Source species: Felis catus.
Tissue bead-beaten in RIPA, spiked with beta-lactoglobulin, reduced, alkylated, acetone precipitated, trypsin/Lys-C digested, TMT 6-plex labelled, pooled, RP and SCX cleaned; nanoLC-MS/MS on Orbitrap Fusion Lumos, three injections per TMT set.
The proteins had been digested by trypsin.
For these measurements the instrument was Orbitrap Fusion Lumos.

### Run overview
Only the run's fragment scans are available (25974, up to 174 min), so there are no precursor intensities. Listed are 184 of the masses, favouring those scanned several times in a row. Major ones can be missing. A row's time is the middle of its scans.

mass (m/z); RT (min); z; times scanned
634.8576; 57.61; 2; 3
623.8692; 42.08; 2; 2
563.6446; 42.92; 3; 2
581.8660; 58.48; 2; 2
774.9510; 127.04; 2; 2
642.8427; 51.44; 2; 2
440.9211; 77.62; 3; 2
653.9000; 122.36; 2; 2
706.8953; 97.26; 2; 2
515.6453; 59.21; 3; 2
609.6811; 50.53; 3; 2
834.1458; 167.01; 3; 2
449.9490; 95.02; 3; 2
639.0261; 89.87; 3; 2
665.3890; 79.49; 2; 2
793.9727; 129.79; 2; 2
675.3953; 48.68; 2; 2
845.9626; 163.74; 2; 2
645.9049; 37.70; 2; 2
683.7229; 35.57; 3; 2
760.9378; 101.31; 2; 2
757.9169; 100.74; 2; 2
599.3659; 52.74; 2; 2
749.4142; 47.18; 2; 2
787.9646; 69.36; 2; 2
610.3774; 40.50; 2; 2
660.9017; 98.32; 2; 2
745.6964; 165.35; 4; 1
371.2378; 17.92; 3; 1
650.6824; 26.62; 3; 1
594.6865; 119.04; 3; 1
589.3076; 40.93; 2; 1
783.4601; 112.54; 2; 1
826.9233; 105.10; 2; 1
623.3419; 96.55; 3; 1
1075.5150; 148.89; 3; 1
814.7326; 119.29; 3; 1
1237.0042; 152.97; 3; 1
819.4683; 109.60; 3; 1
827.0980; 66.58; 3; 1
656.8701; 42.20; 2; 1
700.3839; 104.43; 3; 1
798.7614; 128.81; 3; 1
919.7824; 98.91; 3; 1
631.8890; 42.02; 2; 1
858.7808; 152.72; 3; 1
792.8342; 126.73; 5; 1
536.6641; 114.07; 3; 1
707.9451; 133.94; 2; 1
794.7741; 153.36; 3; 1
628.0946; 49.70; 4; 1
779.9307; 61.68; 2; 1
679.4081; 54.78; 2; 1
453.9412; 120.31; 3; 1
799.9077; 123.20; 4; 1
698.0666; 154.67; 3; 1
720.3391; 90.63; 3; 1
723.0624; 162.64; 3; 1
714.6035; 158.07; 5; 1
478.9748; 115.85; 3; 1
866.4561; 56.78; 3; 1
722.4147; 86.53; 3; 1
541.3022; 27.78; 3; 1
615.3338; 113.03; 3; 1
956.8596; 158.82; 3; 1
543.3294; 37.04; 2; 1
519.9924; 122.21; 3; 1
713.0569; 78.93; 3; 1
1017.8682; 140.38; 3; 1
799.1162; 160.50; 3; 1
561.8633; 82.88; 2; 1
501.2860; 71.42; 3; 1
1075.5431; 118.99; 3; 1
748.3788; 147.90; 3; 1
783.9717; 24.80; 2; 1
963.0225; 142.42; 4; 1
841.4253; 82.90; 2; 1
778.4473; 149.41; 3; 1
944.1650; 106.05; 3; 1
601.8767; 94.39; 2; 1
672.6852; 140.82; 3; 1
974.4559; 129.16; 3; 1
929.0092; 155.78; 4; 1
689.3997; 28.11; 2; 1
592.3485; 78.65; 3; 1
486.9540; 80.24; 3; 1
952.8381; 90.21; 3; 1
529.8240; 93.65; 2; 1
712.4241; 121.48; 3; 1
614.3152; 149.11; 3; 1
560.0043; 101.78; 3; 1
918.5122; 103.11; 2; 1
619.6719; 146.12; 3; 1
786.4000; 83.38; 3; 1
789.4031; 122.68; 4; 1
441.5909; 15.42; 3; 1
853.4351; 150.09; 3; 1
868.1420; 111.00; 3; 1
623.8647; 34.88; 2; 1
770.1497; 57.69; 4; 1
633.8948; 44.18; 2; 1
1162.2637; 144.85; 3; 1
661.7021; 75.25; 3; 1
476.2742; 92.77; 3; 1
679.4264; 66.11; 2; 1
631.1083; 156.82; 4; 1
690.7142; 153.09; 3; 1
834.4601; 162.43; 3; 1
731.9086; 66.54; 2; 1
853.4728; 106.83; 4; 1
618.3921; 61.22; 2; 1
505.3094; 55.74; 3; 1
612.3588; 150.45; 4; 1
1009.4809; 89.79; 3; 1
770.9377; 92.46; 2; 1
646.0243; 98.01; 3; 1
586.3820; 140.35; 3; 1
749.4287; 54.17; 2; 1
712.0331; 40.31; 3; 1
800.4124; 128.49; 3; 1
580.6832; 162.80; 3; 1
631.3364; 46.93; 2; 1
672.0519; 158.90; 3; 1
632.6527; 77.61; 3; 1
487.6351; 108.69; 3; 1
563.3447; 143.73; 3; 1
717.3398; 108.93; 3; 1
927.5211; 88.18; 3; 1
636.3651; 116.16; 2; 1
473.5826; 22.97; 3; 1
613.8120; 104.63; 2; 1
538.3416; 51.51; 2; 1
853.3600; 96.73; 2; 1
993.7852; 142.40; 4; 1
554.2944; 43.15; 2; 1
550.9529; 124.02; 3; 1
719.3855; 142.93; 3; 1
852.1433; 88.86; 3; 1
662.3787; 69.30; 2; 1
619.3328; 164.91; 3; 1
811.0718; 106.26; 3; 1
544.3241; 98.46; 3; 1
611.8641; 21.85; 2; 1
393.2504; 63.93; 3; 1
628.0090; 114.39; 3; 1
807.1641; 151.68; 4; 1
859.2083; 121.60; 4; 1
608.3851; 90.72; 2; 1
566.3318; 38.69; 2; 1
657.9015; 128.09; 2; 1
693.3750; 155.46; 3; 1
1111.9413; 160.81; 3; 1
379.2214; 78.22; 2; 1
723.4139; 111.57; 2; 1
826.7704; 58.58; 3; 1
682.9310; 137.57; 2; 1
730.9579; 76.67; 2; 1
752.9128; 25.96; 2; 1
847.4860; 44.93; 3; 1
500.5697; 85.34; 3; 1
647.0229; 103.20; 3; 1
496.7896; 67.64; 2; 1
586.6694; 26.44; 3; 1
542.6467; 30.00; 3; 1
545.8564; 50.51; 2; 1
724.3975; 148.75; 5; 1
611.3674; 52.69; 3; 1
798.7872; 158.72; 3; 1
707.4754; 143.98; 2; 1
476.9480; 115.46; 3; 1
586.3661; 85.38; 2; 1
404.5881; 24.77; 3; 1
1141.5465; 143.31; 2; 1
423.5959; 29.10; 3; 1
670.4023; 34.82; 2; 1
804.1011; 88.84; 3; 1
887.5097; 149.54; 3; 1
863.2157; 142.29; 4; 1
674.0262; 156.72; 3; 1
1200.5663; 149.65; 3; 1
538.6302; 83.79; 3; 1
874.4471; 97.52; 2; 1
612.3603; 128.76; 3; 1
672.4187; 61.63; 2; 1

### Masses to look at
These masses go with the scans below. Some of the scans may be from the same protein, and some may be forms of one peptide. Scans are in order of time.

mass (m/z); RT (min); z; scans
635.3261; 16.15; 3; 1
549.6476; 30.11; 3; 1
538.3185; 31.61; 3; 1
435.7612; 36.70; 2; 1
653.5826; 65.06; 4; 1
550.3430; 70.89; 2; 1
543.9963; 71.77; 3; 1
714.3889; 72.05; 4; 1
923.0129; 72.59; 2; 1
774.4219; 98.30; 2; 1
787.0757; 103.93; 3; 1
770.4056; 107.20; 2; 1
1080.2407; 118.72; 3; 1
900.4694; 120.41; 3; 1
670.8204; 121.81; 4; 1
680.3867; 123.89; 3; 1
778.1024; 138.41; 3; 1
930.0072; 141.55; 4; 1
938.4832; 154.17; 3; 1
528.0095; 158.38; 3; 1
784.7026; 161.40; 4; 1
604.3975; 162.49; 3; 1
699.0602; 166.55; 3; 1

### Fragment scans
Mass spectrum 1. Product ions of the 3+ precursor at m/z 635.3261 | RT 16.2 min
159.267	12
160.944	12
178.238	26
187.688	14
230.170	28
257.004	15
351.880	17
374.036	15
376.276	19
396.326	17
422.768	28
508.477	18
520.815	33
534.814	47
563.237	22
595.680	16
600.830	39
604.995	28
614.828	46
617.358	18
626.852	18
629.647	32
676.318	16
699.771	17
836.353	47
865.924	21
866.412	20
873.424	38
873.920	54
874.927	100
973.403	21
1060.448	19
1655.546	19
Peptide: (+229.16)-K(+229.16)QESHC(+57.02)IC(+57.02)GNGR
Conf.: 90%
Alternative assignments: none in contention
Protein: Alpha-2-macroglobulin (A2M, A0ABI7YCN6)
Annotation: 836.35 y7; 534.81 b5²⁺; 614.83 b6²⁺; 629.65 precursor-NH3³⁺; 230.17 intact tag; 422.77 b3²⁺; 563.24 y5; 973.40 y8; 1060.45 y9; 676.32 y6

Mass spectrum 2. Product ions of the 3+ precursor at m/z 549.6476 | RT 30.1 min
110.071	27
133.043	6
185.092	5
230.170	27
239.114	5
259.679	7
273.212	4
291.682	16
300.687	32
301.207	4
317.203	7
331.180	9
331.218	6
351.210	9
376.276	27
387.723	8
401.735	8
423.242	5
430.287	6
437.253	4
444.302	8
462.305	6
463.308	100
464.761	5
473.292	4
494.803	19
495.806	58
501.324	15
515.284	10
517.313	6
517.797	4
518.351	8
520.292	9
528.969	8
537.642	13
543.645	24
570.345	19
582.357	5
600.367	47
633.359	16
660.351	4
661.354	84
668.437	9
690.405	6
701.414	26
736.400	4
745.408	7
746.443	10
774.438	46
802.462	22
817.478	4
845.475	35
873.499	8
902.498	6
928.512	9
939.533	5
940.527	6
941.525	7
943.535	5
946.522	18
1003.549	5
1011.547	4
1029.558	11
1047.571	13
Peptide: (+229.16)-TLGC(+57.02)LATTHSK(+229.16)
Conf.: 99%
Alternative assignments: none in contention
Protein: 4-aminobutyrate aminotransferase, mitochondrial (ABAT, A0ABI7WQ92)
Annotation: 463.31 y2; 661.35 b4; 600.37 y3; 774.44 b5; 845.48 b6; 300.69 y3²⁺; 110.07 imm. H; 376.28 y1; 230.17 intact tag; 701.41 y4; 543.65 precursor-H2O³⁺; 802.46 y5; 946.52 b7; 633.36 a4; 291.68 y3-H2O²⁺; 501.32 b3; 1047.57 b8; 1029.56 b8-H2O; 746.44 a5; 351.21 y4²⁺; 928.51 b7-H2O; 444.30 b2; 873.50 y6; 401.74 y5²⁺; 133.04 imm. C(cam); 331.22 b1; 582.36 y3-H2O; 239.11 TH internal; 437.25 y6²⁺; 817.48 a6

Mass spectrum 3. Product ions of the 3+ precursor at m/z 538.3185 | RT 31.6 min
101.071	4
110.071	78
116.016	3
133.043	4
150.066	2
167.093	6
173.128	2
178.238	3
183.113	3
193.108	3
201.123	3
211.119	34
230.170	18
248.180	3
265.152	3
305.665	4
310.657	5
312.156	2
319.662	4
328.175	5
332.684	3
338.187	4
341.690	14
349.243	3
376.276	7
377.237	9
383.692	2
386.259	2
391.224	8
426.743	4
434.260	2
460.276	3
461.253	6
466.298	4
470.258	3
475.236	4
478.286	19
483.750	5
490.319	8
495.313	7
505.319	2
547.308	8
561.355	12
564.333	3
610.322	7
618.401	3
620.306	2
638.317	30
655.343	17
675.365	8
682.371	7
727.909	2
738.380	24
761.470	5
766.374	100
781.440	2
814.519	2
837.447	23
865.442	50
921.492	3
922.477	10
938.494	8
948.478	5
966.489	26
Peptide: (+229.16)-VHSEVASLANK(+229.16)
Conf.: 99%
Alternative assignments: none in contention
Protein: HotDog ACOT-type domain-containing protein (ACOT9, A0ABI7VY20)
Annotation: 110.07 imm. H; 230.17 intact tag; 341.69 b4²⁺; 561.36 y3; 490.32 y2; 391.22 b5²⁺; 682.37 b4; 376.28 y1; 461.25 b7-H2O²⁺; 761.47 y5; 426.74 b6²⁺; 466.30 b2; 332.68 b4-H2O²⁺; 921.49 b7-H2O; 470.26 b7²⁺; 781.44 b5

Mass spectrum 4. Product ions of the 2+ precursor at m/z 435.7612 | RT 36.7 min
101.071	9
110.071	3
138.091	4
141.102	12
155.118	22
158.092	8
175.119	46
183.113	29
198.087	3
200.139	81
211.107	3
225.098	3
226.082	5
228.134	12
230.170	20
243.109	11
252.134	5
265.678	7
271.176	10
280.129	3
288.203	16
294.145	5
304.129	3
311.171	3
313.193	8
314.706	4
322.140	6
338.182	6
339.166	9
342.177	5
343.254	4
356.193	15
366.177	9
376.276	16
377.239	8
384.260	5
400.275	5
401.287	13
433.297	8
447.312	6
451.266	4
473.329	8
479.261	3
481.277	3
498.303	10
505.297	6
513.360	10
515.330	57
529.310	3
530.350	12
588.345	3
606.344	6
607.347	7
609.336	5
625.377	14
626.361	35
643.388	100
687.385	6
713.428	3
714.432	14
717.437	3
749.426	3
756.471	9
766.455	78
Peptide: NLQNLLR
Conf.: 50%
Alternative assignments: NIQNLLR, 50%
The I/L forms fit the peaks equally well.
Protein: Alpha-2-macroglobulin (A2M, A0ABI7YCN6)
Annotation (best match): 643.39 y5; 200.14 a2; 515.33 y4; 175.12 y1; 626.36 y5-NH3; 288.20 y2; 356.19 b3; 401.29 y3; 228.13 b2; 243.11 QN internal; 271.18 y2-NH3; 498.30 y4-NH3; 101.07 imm. Q; 339.17 b3-NH3; 756.47 y6; 158.09 y1-NH3; 338.18 b3-H2O; 384.26 y3-NH3; 211.11 b2-NH3

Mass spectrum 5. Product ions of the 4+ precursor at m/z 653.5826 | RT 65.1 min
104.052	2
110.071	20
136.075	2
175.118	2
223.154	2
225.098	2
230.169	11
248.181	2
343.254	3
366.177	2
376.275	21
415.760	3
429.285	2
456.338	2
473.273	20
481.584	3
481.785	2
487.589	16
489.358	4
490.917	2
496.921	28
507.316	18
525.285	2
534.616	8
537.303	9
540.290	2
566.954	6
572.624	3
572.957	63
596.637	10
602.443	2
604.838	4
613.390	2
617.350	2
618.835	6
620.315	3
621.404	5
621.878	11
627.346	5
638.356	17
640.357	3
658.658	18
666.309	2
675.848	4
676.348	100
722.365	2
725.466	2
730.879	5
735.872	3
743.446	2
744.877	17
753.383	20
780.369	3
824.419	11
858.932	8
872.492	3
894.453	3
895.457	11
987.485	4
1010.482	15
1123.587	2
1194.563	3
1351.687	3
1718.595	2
Peptide: (+229.16)-NK(+229.16)EDQYDHLDAADMMK(+229.16)
Conf.: 99%
Alternative assignments: none in contention
Protein: Heat shock 70 kDa protein 4 (HSPA4, A0ABI7ZTF3)
Annotation: 676.35 b7²⁺; 572.96 b10³⁺; 496.92 b8³⁺; 376.28 y1; 473.27 b4²⁺; 110.07 imm. H; 753.38 y4; 658.66 b13³⁺; 507.32 y2; 638.36 y3; 744.88 b8²⁺; 1010.48 y7; 895.46 y6; 230.17 intact tag; 824.42 y5; 596.64 b11³⁺; 537.30 b5²⁺; 858.93 b10²⁺; 534.62 b9³⁺; 618.84 b6²⁺; 987.49 b13²⁺; 894.45 b11²⁺; 735.87 b8-H2O²⁺; 620.32 b12³⁺; 415.76 b3²⁺; 1351.69 b7; 136.08 imm. Y; 104.05 imm. M; 366.18 DHL internal

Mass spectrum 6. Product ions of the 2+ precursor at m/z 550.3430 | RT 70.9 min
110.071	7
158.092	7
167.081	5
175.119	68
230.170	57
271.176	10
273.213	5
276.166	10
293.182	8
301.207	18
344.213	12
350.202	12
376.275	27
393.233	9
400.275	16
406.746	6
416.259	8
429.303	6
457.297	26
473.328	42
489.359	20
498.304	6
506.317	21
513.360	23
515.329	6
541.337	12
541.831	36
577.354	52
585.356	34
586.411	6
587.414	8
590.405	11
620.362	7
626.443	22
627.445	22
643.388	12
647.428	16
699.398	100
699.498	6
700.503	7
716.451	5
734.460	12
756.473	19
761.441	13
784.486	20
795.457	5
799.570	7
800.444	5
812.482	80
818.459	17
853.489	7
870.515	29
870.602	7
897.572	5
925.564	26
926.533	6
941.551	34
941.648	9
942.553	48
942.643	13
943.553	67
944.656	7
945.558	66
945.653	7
Peptide: (+229.16)-NLQNLLR
Conf.: 50%
Alternative assignments: (+229.16)-NIQNLLR, 50%
The I/L forms fit the peaks equally well.
Protein: Alpha-2-macroglobulin (A2M, A0ABI7YCN6)
Annotation (best match): 699.40 b4; 812.48 b5; 175.12 y1; 230.17 intact tag; 541.83 precursor-NH3²⁺; 585.36 b3; 925.56 b6; 457.30 b2; 784.49 a5; 756.47 y6; 541.34 precursor-H2O²⁺; 643.39 y5; 344.21 b1; 271.18 y2-NH3; 158.09 y1-NH3; 429.30 a2; 515.33 y4; 498.30 y4-NH3; 897.57 a6; 795.46 b5-NH3
Probable second peptide in the scan: (+229.16)-YLAPSGPSGTLK(+229.16) (3+, m/z 550.33): 376.28 y1; 489.36 y2; 506.32 b2; 577.35 b3; 590.41 y3; 647.43 y4; 734.46 y5; 761.44 b5; 818.46 b6

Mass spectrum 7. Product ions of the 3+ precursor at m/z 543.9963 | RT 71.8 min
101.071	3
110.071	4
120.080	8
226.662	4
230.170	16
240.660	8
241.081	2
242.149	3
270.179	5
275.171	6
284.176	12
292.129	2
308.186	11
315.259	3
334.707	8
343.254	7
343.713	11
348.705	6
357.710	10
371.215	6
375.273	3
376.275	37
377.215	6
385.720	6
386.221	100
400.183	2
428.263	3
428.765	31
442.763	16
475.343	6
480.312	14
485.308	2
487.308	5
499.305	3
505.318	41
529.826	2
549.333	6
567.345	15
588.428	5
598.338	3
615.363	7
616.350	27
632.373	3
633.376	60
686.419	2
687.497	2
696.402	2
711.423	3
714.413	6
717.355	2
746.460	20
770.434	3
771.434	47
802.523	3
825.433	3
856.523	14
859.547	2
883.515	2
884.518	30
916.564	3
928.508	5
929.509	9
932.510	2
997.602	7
Peptide: (+229.16)-IHSFGLIQEK(+229.16)
Conf.: 99%
Alternative assignments: none in contention
Protein: Very long-chain specific acyl-CoA dehydrogenase, mitochondrial (ACADVL, A0ABI7XMS7)
Annotation: 386.22 b5²⁺; 633.38 y3; 771.43 b5; 505.32 y2; 376.28 y1; 884.52 b6; 616.35 y3-NH3; 746.46 y4; 442.76 b6²⁺; 230.17 intact tag; 567.35 b3; 856.52 a6; 480.31 b2; 284.18 b3²⁺; 308.19 y3-H2O²⁺; 357.71 b4²⁺; 120.08 imm. F; 240.66 b2²⁺; 615.36 y3-H2O; 343.25 b1; 997.60 b7; 348.71 b4-H2O²⁺; 549.33 b3-H2O; 275.17 b3-H2O²⁺; 714.41 b4; 377.22 b5-H2O²⁺; 487.31 y2-H2O; 110.07 imm. H; 916.56 y6; 242.15 IQ internal; 499.31 b7²⁺; 101.07 imm. Q; 315.26 a1; 696.40 b4-H2O; 292.13 SFG internal; 686.42 a4; 859.55 y5

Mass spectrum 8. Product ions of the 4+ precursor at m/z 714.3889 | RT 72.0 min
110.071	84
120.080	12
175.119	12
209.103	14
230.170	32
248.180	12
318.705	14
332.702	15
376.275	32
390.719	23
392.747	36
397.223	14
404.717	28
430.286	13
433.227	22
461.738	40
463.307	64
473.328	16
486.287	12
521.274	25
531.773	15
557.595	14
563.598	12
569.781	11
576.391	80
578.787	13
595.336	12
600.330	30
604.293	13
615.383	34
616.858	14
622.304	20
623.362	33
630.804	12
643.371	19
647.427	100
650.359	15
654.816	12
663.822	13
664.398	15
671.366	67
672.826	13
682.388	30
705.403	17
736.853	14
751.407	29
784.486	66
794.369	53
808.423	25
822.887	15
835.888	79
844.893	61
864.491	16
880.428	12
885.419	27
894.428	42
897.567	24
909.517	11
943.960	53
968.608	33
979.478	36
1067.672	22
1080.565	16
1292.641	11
Peptide: (+229.16)-QQNAHGGFSSTQDTVVALHALSK(+229.16)
Conf.: 99%
Alternative assignments: none in contention
Protein: Alpha-2-macroglobulin (A2M, A0ABI7YCN6)
Annotation: 647.43 y4; 110.07 imm. H; 576.39 y3; 835.89 b14-H2O²⁺; 671.37 b4; 784.49 y5; 463.31 y2; 844.89 b14²⁺; 794.37 b13²⁺; 943.96 b16²⁺; 894.43 b15²⁺; 461.74 b7²⁺; 392.75 y5²⁺; 979.48 b17²⁺; 968.61 y7; 376.28 y1; 230.17 intact tag; 600.33 b3; 404.72 b5²⁺; 885.42 b15-H2O²⁺; 808.42 b5; 897.57 y6; 1067.67 y8; 433.23 b6²⁺; 622.30 b10²⁺; 643.37 a4; 209.10 AH internal; 736.85 b12²⁺; 672.83 b11²⁺; 663.82 b11-H2O²⁺; 578.79 b9²⁺; 486.29 b2; 120.08 imm. F; 569.78 b9-H2O²⁺

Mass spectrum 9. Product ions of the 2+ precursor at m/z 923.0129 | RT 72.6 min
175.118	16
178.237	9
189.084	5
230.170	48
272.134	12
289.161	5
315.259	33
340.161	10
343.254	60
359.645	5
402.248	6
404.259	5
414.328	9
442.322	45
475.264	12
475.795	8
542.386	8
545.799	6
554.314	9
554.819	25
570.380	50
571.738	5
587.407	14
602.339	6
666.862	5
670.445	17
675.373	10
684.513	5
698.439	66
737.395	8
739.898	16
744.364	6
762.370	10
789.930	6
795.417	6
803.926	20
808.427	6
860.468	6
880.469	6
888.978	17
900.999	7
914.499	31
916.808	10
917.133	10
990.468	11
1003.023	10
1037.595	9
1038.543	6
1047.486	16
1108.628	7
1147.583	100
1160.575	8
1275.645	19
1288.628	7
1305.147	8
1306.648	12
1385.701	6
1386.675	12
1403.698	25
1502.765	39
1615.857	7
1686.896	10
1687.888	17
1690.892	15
Peptide: (+229.16)-LVQQPQNASTFINR
Conf.: 99%
Alternative assignments: none in contention
Protein: 4-aminobutyrate aminotransferase, mitochondrial (ABAT, A0ABI7WQ92)
Annotation: 1147.58 y10; 698.44 b4; 343.25 b1; 570.38 b3; 230.17 intact tag; 442.32 b2; 1502.77 y13; 315.26 a1; 914.50 precursor-NH3²⁺; 1403.70 y12; 1275.65 y11; 670.45 a4; 175.12 y1; 1386.68 y12-NH3; 272.13 y2-NH3; 340.16 PQN internal; 1037.60 b7; 414.33 a2; 737.40 y6; 542.39 a3; 1108.63 b8; 808.43 y7; 402.25 y3; 1385.70 y12-H2O; 289.16 y2

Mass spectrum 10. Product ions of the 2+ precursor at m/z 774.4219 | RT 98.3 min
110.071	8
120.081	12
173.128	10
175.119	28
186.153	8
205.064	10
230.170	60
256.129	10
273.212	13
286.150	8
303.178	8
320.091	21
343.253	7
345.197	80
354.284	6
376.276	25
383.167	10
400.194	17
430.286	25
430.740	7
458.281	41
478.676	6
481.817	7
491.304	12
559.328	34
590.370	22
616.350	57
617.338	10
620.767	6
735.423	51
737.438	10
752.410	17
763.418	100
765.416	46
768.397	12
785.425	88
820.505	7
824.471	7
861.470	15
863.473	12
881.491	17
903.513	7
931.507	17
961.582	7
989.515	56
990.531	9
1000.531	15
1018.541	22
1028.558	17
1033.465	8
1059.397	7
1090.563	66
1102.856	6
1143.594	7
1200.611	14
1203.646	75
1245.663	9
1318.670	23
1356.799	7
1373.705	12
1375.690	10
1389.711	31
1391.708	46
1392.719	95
Peptide: (+229.16)-DLTGFPASLNQR
Conf.: 99%
Alternative assignments: none in contention
Protein: Alpha-2-macroglobulin (A2M, A0ABI7YCN6)
Annotation: 763.42 b5; 785.43 y7; 345.20 b1; 1203.65 y11; 1090.56 y10; 230.17 intact tag; 616.35 b4; 989.52 y9; 735.42 a5; 765.42 precursor-H2O²⁺; 458.28 b2; 559.33 b3; 175.12 y1; 430.29 a2; 1018.54 b8; 931.51 b7; 400.19 y3-NH3; 1000.53 b8-H2O; 120.08 imm. F; 768.40 y7-NH3; 617.34 y5; 256.13 PAS internal; 1245.66 b10; 286.15 y2-NH3; 303.18 y2; 903.51 a7

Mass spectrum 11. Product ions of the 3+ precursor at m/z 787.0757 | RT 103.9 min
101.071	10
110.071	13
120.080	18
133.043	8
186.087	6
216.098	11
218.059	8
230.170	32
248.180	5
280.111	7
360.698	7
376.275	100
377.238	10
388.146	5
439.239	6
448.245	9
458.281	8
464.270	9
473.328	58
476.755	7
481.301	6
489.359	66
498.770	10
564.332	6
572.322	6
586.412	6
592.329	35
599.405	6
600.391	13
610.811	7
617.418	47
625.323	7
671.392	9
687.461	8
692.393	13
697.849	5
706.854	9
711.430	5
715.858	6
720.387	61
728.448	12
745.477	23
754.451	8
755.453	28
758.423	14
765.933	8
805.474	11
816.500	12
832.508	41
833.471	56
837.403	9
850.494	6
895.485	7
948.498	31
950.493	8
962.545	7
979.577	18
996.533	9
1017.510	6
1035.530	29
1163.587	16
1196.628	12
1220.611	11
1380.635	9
Peptide: (+229.16)-FSQQLN(+0.98)SQGC(+57.02)FSQQIK(+229.16)
Conf.: 99%
Alternative assignments: none in contention
Protein: Alpha-2-macroglobulin (A2M, A0ABI7YCN6)
Annotation: 376.28 y1; 489.36 y2; 720.39 b4; 833.47 b5; 617.42 y3; 832.51 y5; 592.33 b3; 230.17 intact tag; 948.50 b6; 1035.53 b7; 745.48 y4; 979.58 y6; 120.08 imm. F; 1163.59 b8; 600.39 y3-NH3; 692.39 a4; 728.45 y4-NH3; 1196.63 y8; 216.10 SQ internal; 805.47 a5; 1220.61 b9; 377.24 b1; 101.07 imm. Q; 464.27 b2; 1380.64 b10; 133.04 imm. C(cam); 218.06 GC(+57.02) internal; 962.55 y6-NH3; 1017.51 b7-H2O; 564.33 a3; 599.41 y3-H2O; 186.09 QG internal; 697.85 y10-NH3²⁺; 388.15 N(+0.98)SQG internal

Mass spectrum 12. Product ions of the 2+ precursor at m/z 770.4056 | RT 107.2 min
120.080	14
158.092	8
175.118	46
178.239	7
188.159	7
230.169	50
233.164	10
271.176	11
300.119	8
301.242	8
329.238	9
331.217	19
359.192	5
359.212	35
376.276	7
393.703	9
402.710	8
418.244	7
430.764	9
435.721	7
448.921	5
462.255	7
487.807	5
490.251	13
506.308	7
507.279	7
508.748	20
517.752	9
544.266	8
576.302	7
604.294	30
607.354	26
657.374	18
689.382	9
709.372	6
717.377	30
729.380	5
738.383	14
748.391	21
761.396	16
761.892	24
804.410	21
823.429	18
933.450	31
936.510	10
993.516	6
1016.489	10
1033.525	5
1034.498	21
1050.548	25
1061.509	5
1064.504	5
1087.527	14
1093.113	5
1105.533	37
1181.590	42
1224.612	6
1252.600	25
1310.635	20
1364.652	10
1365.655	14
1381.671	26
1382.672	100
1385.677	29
Peptide: (+229.16)-EMNLSETAFIR
Conf.: 99%
Alternative assignments: none in contention
Protein: Phenazine biosynthesis like protein domain containing (PBLD, A0ABI7ZBV2)
Annotation: 230.17 intact tag; 175.12 y1; 1181.59 y10; 1105.53 b8; 359.21 b1; 933.45 b6; 717.38 b4; 604.29 b3; 607.35 y5; 1050.55 y9; 1252.60 b9; 761.89 precursor-NH3²⁺; 1034.50 b7; 804.41 b5; 331.22 a1; 823.43 y7; 761.40 precursor-H2O²⁺; 120.08 imm. F; 1087.53 b8-H2O; 490.25 b2; 271.18 y2-NH3; 936.51 y8; 1016.49 b7-H2O; 689.38 a4; 158.09 y1-NH3; 418.24 y3-NH3; 506.31 y4; 576.30 a3; 462.26 a2; 1224.61 a9; 1033.53 y9-NH3

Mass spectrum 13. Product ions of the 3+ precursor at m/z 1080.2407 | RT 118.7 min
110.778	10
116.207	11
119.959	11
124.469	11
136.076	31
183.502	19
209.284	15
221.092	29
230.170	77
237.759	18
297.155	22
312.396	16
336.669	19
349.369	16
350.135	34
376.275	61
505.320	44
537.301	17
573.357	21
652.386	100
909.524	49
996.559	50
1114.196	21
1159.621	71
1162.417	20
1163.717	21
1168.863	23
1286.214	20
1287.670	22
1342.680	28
Peptide: YGEATFTGTGK(+229.16)PAQVTIQYSGTVFEK(+229.16)
Conf.: 90%
Alternative assignments: none in contention
Protein: Alpha-2-macroglobulin (A2M, A0ABI7YCN6)
Annotation: 652.39 y3; 230.17 intact tag; 1159.62 y8; 376.28 y1; 996.56 y7; 909.52 y6; 505.32 y2; 350.14 b3; 136.08 imm. Y; 221.09 b2; 1342.68 b11; 297.16 PAQ internal; 1287.67 y9; 573.36 GTGK(+229.16) internal

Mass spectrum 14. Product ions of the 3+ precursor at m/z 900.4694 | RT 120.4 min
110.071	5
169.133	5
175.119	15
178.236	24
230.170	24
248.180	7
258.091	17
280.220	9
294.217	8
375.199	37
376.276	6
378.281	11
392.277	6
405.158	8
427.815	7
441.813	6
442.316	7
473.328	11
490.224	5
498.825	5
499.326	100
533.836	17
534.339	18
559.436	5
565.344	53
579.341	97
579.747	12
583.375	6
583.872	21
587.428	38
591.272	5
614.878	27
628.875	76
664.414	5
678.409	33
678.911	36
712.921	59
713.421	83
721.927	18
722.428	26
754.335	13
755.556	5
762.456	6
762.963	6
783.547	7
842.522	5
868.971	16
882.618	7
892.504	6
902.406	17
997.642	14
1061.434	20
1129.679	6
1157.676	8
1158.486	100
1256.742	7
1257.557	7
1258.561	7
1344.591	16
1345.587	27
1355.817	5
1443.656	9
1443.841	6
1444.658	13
Peptide: (+229.16)-K(+229.16)PVVDC(+57.02)VVSVPC(+57.02)FYTDAER
Conf.: 99%
Alternative assignments: none in contention
Protein: Heat shock 70 kDa protein 4 (HSPA4, A0ABI7ZTF3)
Annotation: 1158.49 y9; 499.33 b5²⁺; 579.34 b6²⁺; 713.42 b9-H2O²⁺ 13C; 628.88 b7²⁺; 712.92 b9-H2O²⁺; 587.43 b1; 375.20 y3; 678.91 b8²⁺ 13C; 678.41 b8²⁺; 1345.59 y11 13C; 722.43 b9²⁺ 13C; 230.17 intact tag; 1061.43 y8; 721.93 b9²⁺; 258.09 PC(+57.02) internal; 1344.59 y11; 175.12 y1; 997.64 b5; 754.34 y6; 1444.66 y12 13C; 579.75 y9²⁺; 1443.66 y12; 1157.68 b6; 405.16 PC(+57.02)F internal; 294.22 b1²⁺; 882.62 b4; 1256.74 b7; 1258.56 y10 13C; 442.32 b4²⁺ 13C; 1257.56 y10; 783.55 b3; 441.81 b4²⁺; 762.96 b10-H2O²⁺ 13C; 1129.68 a6; 762.46 b10-H2O²⁺; 392.28 b3²⁺; 591.27 y5; 1355.82 b8; 559.44 a1; 755.56 a3; 490.22 y4

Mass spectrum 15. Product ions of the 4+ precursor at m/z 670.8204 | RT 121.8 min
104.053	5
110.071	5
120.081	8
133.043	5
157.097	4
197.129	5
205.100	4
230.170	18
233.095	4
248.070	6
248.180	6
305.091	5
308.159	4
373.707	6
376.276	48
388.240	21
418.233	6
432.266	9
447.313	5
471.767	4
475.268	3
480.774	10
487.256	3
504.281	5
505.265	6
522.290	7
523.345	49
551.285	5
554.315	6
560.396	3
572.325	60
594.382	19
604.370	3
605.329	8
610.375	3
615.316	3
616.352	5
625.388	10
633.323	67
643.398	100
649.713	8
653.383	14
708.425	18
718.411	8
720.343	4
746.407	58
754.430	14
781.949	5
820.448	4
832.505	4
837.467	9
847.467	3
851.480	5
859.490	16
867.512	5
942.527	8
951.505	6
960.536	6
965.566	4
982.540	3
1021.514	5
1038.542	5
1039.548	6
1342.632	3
Peptide: (+229.16)-GMSQLITMSC(+57.02)GSC(+57.02)SNENAFK(+229.16)
Conf.: 99%
Alternative assignments: none in contention
Protein: 4-aminobutyrate aminotransferase, mitochondrial (ABAT, A0ABI7WQ92)
Annotation: 633.32 b4; 746.41 b5; 523.35 y2; 376.28 y1; 594.38 y3; 230.17 intact tag; 708.43 y4; 859.49 b6; 837.47 y5; 605.33 a4; 942.53 b7-H2O; 120.08 imm. F; 718.41 a5; 960.54 b7; 505.27 b3; 951.51 y6; 418.23 b2; 248.07 SC(+57.02) internal; 1039.55 y7 13C; 1038.54 y7; 133.04 imm. C(cam); 104.05 imm. M; 305.09 SC(+57.02)G internal; 1021.51 y7-NH3; 205.10 TM-CO internal; 820.45 y5-NH3; 233.10 TM internal; 1342.63 y10; 615.32 b4-H2O; 487.26 b3-H2O

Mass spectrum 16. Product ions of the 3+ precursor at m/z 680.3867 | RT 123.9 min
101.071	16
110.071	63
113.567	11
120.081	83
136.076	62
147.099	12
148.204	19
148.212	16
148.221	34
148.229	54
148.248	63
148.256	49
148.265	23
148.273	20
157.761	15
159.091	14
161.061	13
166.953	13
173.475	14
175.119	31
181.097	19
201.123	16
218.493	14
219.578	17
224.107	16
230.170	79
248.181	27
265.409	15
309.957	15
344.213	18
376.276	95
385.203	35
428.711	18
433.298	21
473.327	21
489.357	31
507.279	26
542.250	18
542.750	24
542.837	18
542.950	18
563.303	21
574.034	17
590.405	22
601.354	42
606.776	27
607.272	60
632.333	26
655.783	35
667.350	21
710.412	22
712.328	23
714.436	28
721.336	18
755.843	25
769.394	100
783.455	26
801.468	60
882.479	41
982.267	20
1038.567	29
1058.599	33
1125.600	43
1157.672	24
Peptide: (+229.16)-GLGSGLSLSGVIHQELSR
Conf.: 99%
Alternative assignments: none in contention
Protein: Very long-chain specific acyl-CoA dehydrogenase, mitochondrial (ACADVL, A0ABI7XMS7)
Annotation: 769.39 y6; 230.17 intact tag; 110.07 imm. H; 801.47 b7; 1125.60 y10; 601.35 b5; 882.48 y7; 385.20 y6²⁺; 1058.60 b10; 175.12 y1; 1038.57 y9; 714.44 b6; 783.46 b7-H2O; 632.33 y5; 1157.67 b11; 563.30 y10²⁺; 101.07 imm. Q

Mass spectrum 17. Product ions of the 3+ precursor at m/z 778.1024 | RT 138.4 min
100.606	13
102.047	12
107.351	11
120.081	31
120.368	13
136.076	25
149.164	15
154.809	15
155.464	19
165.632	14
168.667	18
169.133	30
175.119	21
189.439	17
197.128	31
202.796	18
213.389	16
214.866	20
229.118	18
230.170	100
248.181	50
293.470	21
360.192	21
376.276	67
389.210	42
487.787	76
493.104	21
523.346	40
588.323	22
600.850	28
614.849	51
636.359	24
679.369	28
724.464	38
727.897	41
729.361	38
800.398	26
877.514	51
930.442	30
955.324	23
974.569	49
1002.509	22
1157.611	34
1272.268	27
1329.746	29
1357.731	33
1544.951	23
Peptide: (+229.16)-EFRDPLLQEPPAWFK(+229.16) with an M+1 precursor
Conf.: 90%
Alternative assignments: none in contention
Protein: EXPERA domain-containing protein (RSPH9, A0ABI8A412)
Annotation: 230.17 intact tag; 487.79 y6²⁺; 376.28 y1; 877.51 y5; 614.85 b8²⁺; 974.57 y6; 389.21 b4²⁺; 727.90 b10²⁺; 523.35 y2; 1357.73 b9; 120.08 imm. F; 1329.75 a9; 679.37 b9²⁺

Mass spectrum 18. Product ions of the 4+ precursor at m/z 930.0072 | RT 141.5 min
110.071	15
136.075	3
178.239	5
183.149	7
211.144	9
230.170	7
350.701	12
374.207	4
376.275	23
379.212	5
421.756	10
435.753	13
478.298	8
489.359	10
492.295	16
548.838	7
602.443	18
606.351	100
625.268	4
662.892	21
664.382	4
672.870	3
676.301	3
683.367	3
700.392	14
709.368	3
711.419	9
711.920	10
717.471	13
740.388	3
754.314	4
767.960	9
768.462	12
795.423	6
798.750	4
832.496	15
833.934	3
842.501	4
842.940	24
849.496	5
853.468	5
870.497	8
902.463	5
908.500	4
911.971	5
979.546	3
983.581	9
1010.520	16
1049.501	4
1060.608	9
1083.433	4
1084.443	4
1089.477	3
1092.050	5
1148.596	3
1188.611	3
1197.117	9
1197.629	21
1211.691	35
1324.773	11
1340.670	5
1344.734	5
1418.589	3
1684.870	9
Peptide: (+229.16)-RAQDGIILDLPLYPTHPQDFHEVDDLIK(+229.16)
Conf.: 99%
Alternative assignments: none in contention
Protein: Phenazine biosynthesis like protein domain containing (PBLD, A0ABI7ZBV2)
Annotation: 606.35 b9²⁺; 1211.69 b9; 842.94 y12²⁺; 376.28 y1; 1197.63 y18²⁺ 13C; 662.89 b10²⁺; 602.44 y3; 492.30 b7²⁺; 1010.52 y15²⁺; 832.50 y5; 110.07 imm. H; 700.39 b4; 717.47 y4; 435.75 b6²⁺; 350.70 b4²⁺; 768.46 b12²⁺ 13C; 1324.77 b10; 711.92 b11²⁺ 13C; 489.36 y2; 1197.12 y18²⁺; 711.42 b11²⁺; 1060.61 y7; 211.14 LP internal; 767.96 b12²⁺; 1684.87 y12; 983.58 b7; 870.50 b6; 183.15 LP-CO internal; 230.17 intact tag; 548.84 b8²⁺; 902.46 y13-H2O²⁺; 1092.05 y16²⁺; 853.47 b6-NH3; 379.21 b5²⁺; 849.50 b13²⁺; 1344.73 y9; 374.21 PLY internal; 754.31 PQDFHE internal; 842.50 a6; 625.27 PQDFH internal; 833.93 y12-H2O²⁺; 676.30 PTHPQD internal; 1188.61 y18-NH3²⁺; 709.37 PLYPTH internal; 672.87 y9²⁺; 683.37 b4-NH3; 136.08 imm. Y; 1148.60 y17²⁺; 740.39 b5-NH3

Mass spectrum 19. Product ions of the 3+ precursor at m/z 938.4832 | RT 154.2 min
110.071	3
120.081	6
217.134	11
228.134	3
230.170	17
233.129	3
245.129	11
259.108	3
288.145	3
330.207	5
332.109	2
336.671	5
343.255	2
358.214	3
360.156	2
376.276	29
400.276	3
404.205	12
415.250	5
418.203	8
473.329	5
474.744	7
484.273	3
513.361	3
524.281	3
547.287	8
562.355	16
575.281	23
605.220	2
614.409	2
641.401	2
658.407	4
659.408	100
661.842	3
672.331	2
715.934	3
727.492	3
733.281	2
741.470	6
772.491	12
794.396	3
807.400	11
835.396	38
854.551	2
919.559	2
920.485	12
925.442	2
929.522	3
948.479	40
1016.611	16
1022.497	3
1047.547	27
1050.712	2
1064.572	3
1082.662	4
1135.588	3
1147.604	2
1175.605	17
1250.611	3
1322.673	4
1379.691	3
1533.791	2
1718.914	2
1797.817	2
Peptide: (+229.16)-ANC(+57.02)PYIVQFGSTDDPFLPWK(+229.16)
Conf.: 99%
Alternative assignments: none in contention
Protein: RB binding protein 9, serine hydrolase (RBBP9, A0ABI7VWF2)
Annotation: 659.41 y3; 948.48 b6; 835.40 b5; 376.28 y1; 1047.55 b7; 575.28 b3; 230.17 intact tag; 1175.61 b8; 1016.61 y6; 562.36 y2; 772.49 y4; 920.49 a6; 245.13 PF internal; 807.40 a5; 217.13 PF-CO internal; 547.29 a3; 120.08 imm. F; 330.21 y3²⁺; 415.25 b2; 1322.67 b9; 228.13 VQ internal; 1379.69 b10; 358.21 PFL internal; 672.33 b4; 332.11 TDD internal; 919.56 y5; 1147.60 a8; 360.16 DPF internal; 641.40 y3-H2O; 1797.82 b14

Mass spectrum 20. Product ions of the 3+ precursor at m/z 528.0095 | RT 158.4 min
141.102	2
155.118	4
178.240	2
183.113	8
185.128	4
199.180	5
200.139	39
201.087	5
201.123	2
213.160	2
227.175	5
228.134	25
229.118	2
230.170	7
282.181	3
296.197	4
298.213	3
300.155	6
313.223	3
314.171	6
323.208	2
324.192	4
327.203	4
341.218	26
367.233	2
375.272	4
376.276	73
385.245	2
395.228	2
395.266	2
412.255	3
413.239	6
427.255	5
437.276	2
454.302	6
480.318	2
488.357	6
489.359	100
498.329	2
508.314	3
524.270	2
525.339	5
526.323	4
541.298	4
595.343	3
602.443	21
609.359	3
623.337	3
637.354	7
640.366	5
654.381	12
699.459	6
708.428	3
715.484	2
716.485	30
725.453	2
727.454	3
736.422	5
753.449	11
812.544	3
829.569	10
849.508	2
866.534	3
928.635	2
Peptide: NLLLAEVINIIK(+229.16)
Conf.: 99%
Alternative assignments: none in contention
Protein: 4-aminobutyrate aminotransferase, mitochondrial (ABAT, A0ABI7WQ92)
Annotation: 489.36 y2; 376.28 y1; 200.14 a2; 716.49 y4; 341.22 b3; 228.13 b2; 602.44 y3; 654.38 b6; 753.45 b7; 829.57 y5; 230.17 intact tag; 637.35 b6-NH3; 413.24 LAEV internal; 454.30 b4; 300.16 AEV internal; 314.17 LAE internal; 699.46 y4-NH3; 199.18 LL-CO internal; 227.18 LL internal; 736.42 b7-NH3; 525.34 b5; 201.09 AE internal; 427.26 LLAE internal; 324.19 b3-NH3; 185.13 LA internal; 327.20 VIN internal; 508.31 b5-NH3; 313.22 a3; 298.21 LLA internal; 812.54 y5-NH3; 866.53 b8; 437.28 b4-NH3; 928.64 y6; 323.21 b3-H2O; 849.51 b8-NH3; 725.45 a7; 213.16 VI internal; 201.12 EV-CO internal; 229.12 EV internal

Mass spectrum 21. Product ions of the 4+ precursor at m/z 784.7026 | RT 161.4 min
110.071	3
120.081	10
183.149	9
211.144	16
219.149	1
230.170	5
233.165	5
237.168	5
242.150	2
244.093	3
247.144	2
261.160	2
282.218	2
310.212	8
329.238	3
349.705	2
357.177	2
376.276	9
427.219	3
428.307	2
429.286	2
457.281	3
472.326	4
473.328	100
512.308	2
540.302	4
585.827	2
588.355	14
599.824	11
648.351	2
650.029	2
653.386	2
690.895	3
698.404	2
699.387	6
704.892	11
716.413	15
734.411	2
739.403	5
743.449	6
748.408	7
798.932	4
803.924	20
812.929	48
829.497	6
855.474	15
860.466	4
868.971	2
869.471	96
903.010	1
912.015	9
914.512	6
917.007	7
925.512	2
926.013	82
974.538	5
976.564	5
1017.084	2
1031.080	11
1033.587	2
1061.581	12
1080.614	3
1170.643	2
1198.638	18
Peptide: (+229.16)-VVSLDGNFHPLSELIPLVFIQDPK(+229.16)
Conf.: 99%
Alternative assignments: none in contention
Protein: Alpha-2-macroglobulin (A2M, A0ABI7YCN6)
Annotation: 473.33 y2; 869.47 b14²⁺; 926.01 b15²⁺; 812.93 b13²⁺; 803.92 b13-H2O²⁺; 1198.64 b9; 211.14 PL internal; 716.41 y4; 588.36 y3; 1061.58 b8; 599.82 b9²⁺; 1031.08 b17²⁺; 704.89 b11²⁺; 120.08 imm. F; 376.28 y1; 183.15 PL-CO internal; 310.21 PLV internal; 748.41 b12²⁺; 917.01 b15-H2O²⁺; 743.45 b5; 829.50 y5; 699.39 y4-NH3; 914.51 b7; 739.40 b12-H2O²⁺; 230.17 intact tag; 976.56 y6; 974.54 b16²⁺; 233.17 FI-CO internal; 237.17 y2²⁺; 540.30 PLSEL internal; 860.47 b14-H2O²⁺; 110.07 imm. H; 244.09 QD internal; 427.22 PLSE internal; 457.28 PLVF internal; 1080.61 b18²⁺; 329.24 b1; 1170.64 a9; 653.39 PLSELI internal; 349.71 y4-H2O²⁺; 648.35 b10²⁺; 698.40 y4-H2O; 428.31 b2; 357.18 IQD internal; 261.16 FI internal; 247.14 VF internal; 1033.59 a8; 242.15 IQ internal; 219.15 VF-CO internal

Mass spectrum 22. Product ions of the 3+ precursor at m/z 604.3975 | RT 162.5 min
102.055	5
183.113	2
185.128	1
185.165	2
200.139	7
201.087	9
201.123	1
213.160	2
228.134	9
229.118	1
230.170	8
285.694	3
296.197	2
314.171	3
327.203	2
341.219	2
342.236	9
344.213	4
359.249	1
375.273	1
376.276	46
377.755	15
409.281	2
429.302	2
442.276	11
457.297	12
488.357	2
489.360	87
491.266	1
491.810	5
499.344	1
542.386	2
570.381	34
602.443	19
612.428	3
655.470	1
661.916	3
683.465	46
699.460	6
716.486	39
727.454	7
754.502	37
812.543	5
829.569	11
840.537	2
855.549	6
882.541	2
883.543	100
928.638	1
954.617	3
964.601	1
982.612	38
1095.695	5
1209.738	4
Compared with scan 20, the neutral mass is about 229.16 Da heavier. The peaks in common include that scan's y1, y2, y3, y4, y5 and y6. Shifted by that mass: that scan's b2 to 457.30, b3 to 570.38, b4 to 683.47, b5 to 754.50, b6 to 883.54.
Peptide: (+229.16)-NLLLAEVINIIK(+229.16)
Conf.: 99%
Alternative assignments: none in contention
Protein: 4-aminobutyrate aminotransferase, mitochondrial (ABAT, A0ABI7WQ92)
Annotation: 883.54 b6; 489.36 y2; 683.47 b4; 376.28 y1; 716.49 y4; 982.61 b7; 754.50 b5; 570.38 b3; 602.44 y3; 457.30 b2; 829.57 y5; 201.09 AE internal; 228.13 IN internal; 230.17 intact tag; 200.14 IN-CO internal; 699.46 y4-NH3; 855.55 a6; 102.06 imm. E; 812.54 y5-NH3; 1095.70 b8; 1209.74 b9; 344.21 b1; 954.62 a7; 314.17 LAE internal; 185.17 VI-CO internal; 341.22 INI internal; 429.30 a2; 327.20 VIN internal; 542.39 a3; 213.16 VI internal; 655.47 a4; 201.12 EV-CO internal; 964.60 b7-H2O; 185.13 LA internal; 928.64 y6; 359.25 y1-NH3; 229.12 EV internal

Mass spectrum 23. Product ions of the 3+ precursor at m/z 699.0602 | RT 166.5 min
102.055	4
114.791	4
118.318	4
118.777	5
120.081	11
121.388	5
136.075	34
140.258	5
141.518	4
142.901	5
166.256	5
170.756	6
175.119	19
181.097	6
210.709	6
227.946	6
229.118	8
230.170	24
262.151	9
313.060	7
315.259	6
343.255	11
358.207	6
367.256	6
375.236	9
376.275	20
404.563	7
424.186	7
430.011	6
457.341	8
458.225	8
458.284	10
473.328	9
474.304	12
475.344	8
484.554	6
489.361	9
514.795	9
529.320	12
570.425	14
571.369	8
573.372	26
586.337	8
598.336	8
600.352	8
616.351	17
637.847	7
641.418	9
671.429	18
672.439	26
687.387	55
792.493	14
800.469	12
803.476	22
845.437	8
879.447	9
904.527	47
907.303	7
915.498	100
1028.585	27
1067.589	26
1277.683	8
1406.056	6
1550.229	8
Peptide: (+229.16)-LADSAIDLYTMVVVLSR
Conf.: 99%
Alternative assignments: none in contention
Protein: Very long-chain specific acyl-CoA dehydrogenase, mitochondrial (ACADVL, A0ABI7XMS7)
Annotation: 915.50 b7; 687.39 b5; 904.53 y8; 136.08 imm. Y; 1028.59 b8; 573.37 y5; 1067.59 y9; 672.44 y6; 230.17 intact tag; 803.48 y7; 175.12 y1; 616.35 b4; 800.47 b6; 474.30 y4; 529.32 b3; 343.26 b1; 262.15 y2; 375.24 y3; 598.34 b4-H2O; 1277.68 y11-H2O; 229.12 ID internal; 315.26 a1; 358.21 y3-NH3

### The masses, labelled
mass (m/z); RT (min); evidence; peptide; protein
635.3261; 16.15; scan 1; (+229.16)-K(+229.16)QESHC(+57.02)IC(+57.02)GNGR; A2M
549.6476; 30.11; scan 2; (+229.16)-TLGC(+57.02)LATTHSK(+229.16); ABAT
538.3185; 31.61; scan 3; (+229.16)-VHSEVASLANK(+229.16); ACOT9
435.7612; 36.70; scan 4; NLQNLLR (I or L uncertain); A2M
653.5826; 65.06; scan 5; (+229.16)-NK(+229.16)EDQYDHLDAADMMK(+229.16); HSPA4
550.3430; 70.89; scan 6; (+229.16)-NLQNLLR (I or L uncertain); A2M
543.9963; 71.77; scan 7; (+229.16)-IHSFGLIQEK(+229.16); ACADVL
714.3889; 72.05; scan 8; (+229.16)-QQNAHGGFSSTQDTVVALHALSK(+229.16); A2M
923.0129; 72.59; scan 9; (+229.16)-LVQQPQNASTFINR; ABAT
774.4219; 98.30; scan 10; (+229.16)-DLTGFPASLNQR; A2M
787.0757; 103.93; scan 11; (+229.16)-FSQQLN(+0.98)SQGC(+57.02)FSQQIK(+229.16); A2M
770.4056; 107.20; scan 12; (+229.16)-EMNLSETAFIR; PBLD
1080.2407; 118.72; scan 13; YGEATFTGTGK(+229.16)PAQVTIQYSGTVFEK(+229.16); A2M
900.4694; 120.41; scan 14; (+229.16)-K(+229.16)PVVDC(+57.02)VVSVPC(+57.02)FYTDAER; HSPA4
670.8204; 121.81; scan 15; (+229.16)-GMSQLITMSC(+57.02)GSC(+57.02)SNENAFK(+229.16); ABAT
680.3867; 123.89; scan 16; (+229.16)-GLGSGLSLSGVIHQELSR; ACADVL
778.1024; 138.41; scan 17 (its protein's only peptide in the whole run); (+229.16)-EFRDPLLQEPPAWFK(+229.16) with an M+1 precursor; RSPH9 (rests on one peptide)
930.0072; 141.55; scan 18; (+229.16)-RAQDGIILDLPLYPTHPQDFHEVDDLIK(+229.16); PBLD
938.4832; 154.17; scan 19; (+229.16)-ANC(+57.02)PYIVQFGSTDDPFLPWK(+229.16); RBBP9
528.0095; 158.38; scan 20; NLLLAEVINIIK(+229.16); ABAT
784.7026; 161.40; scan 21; (+229.16)-VVSLDGNFHPLSELIPLVFIQDPK(+229.16); A2M
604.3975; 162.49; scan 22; (+229.16)-NLLLAEVINIIK(+229.16); ABAT
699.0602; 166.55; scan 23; (+229.16)-LADSAIDLYTMVVVLSR; ACADVL

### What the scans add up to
- Scans 1, 4, 6, 8, 10, 11, 13 and 21: 7 peptides of Alpha-2-macroglobulin (A2M, A0ABI7YCN6). These scans cover residues 137-160, 279-294, 615-626, 832-843, 951-957 and 1231-1279 of its 1464 residues.
- Scans 2, 9, 15, 20 and 22: 4 peptides of 4-aminobutyrate aminotransferase, mitochondrial (ABAT, A0ABI7WQ92). These scans cover residues 115-128, 154-173, 221-231 and 389-400 of its 500 residues.
- Scans 5 and 14: 2 peptides of Heat shock 70 kDa protein 4 (HSPA4, A0ABI7ZTF3). These scans cover residues 135-153 and 736-751 of its 858 residues.
- Scans 7, 16 and 23: 3 peptides of Very long-chain specific acyl-CoA dehydrogenase, mitochondrial (ACADVL, A0ABI7XMS7). These scans cover residues 373-382, 514-531 and 568-584 of its 655 residues.
- Scans 12 and 18: 2 peptides of Phenazine biosynthesis like protein domain containing (PBLD, A0ABI7ZBV2). These scans cover residues 41-51 and 114-141 of its 288 residues.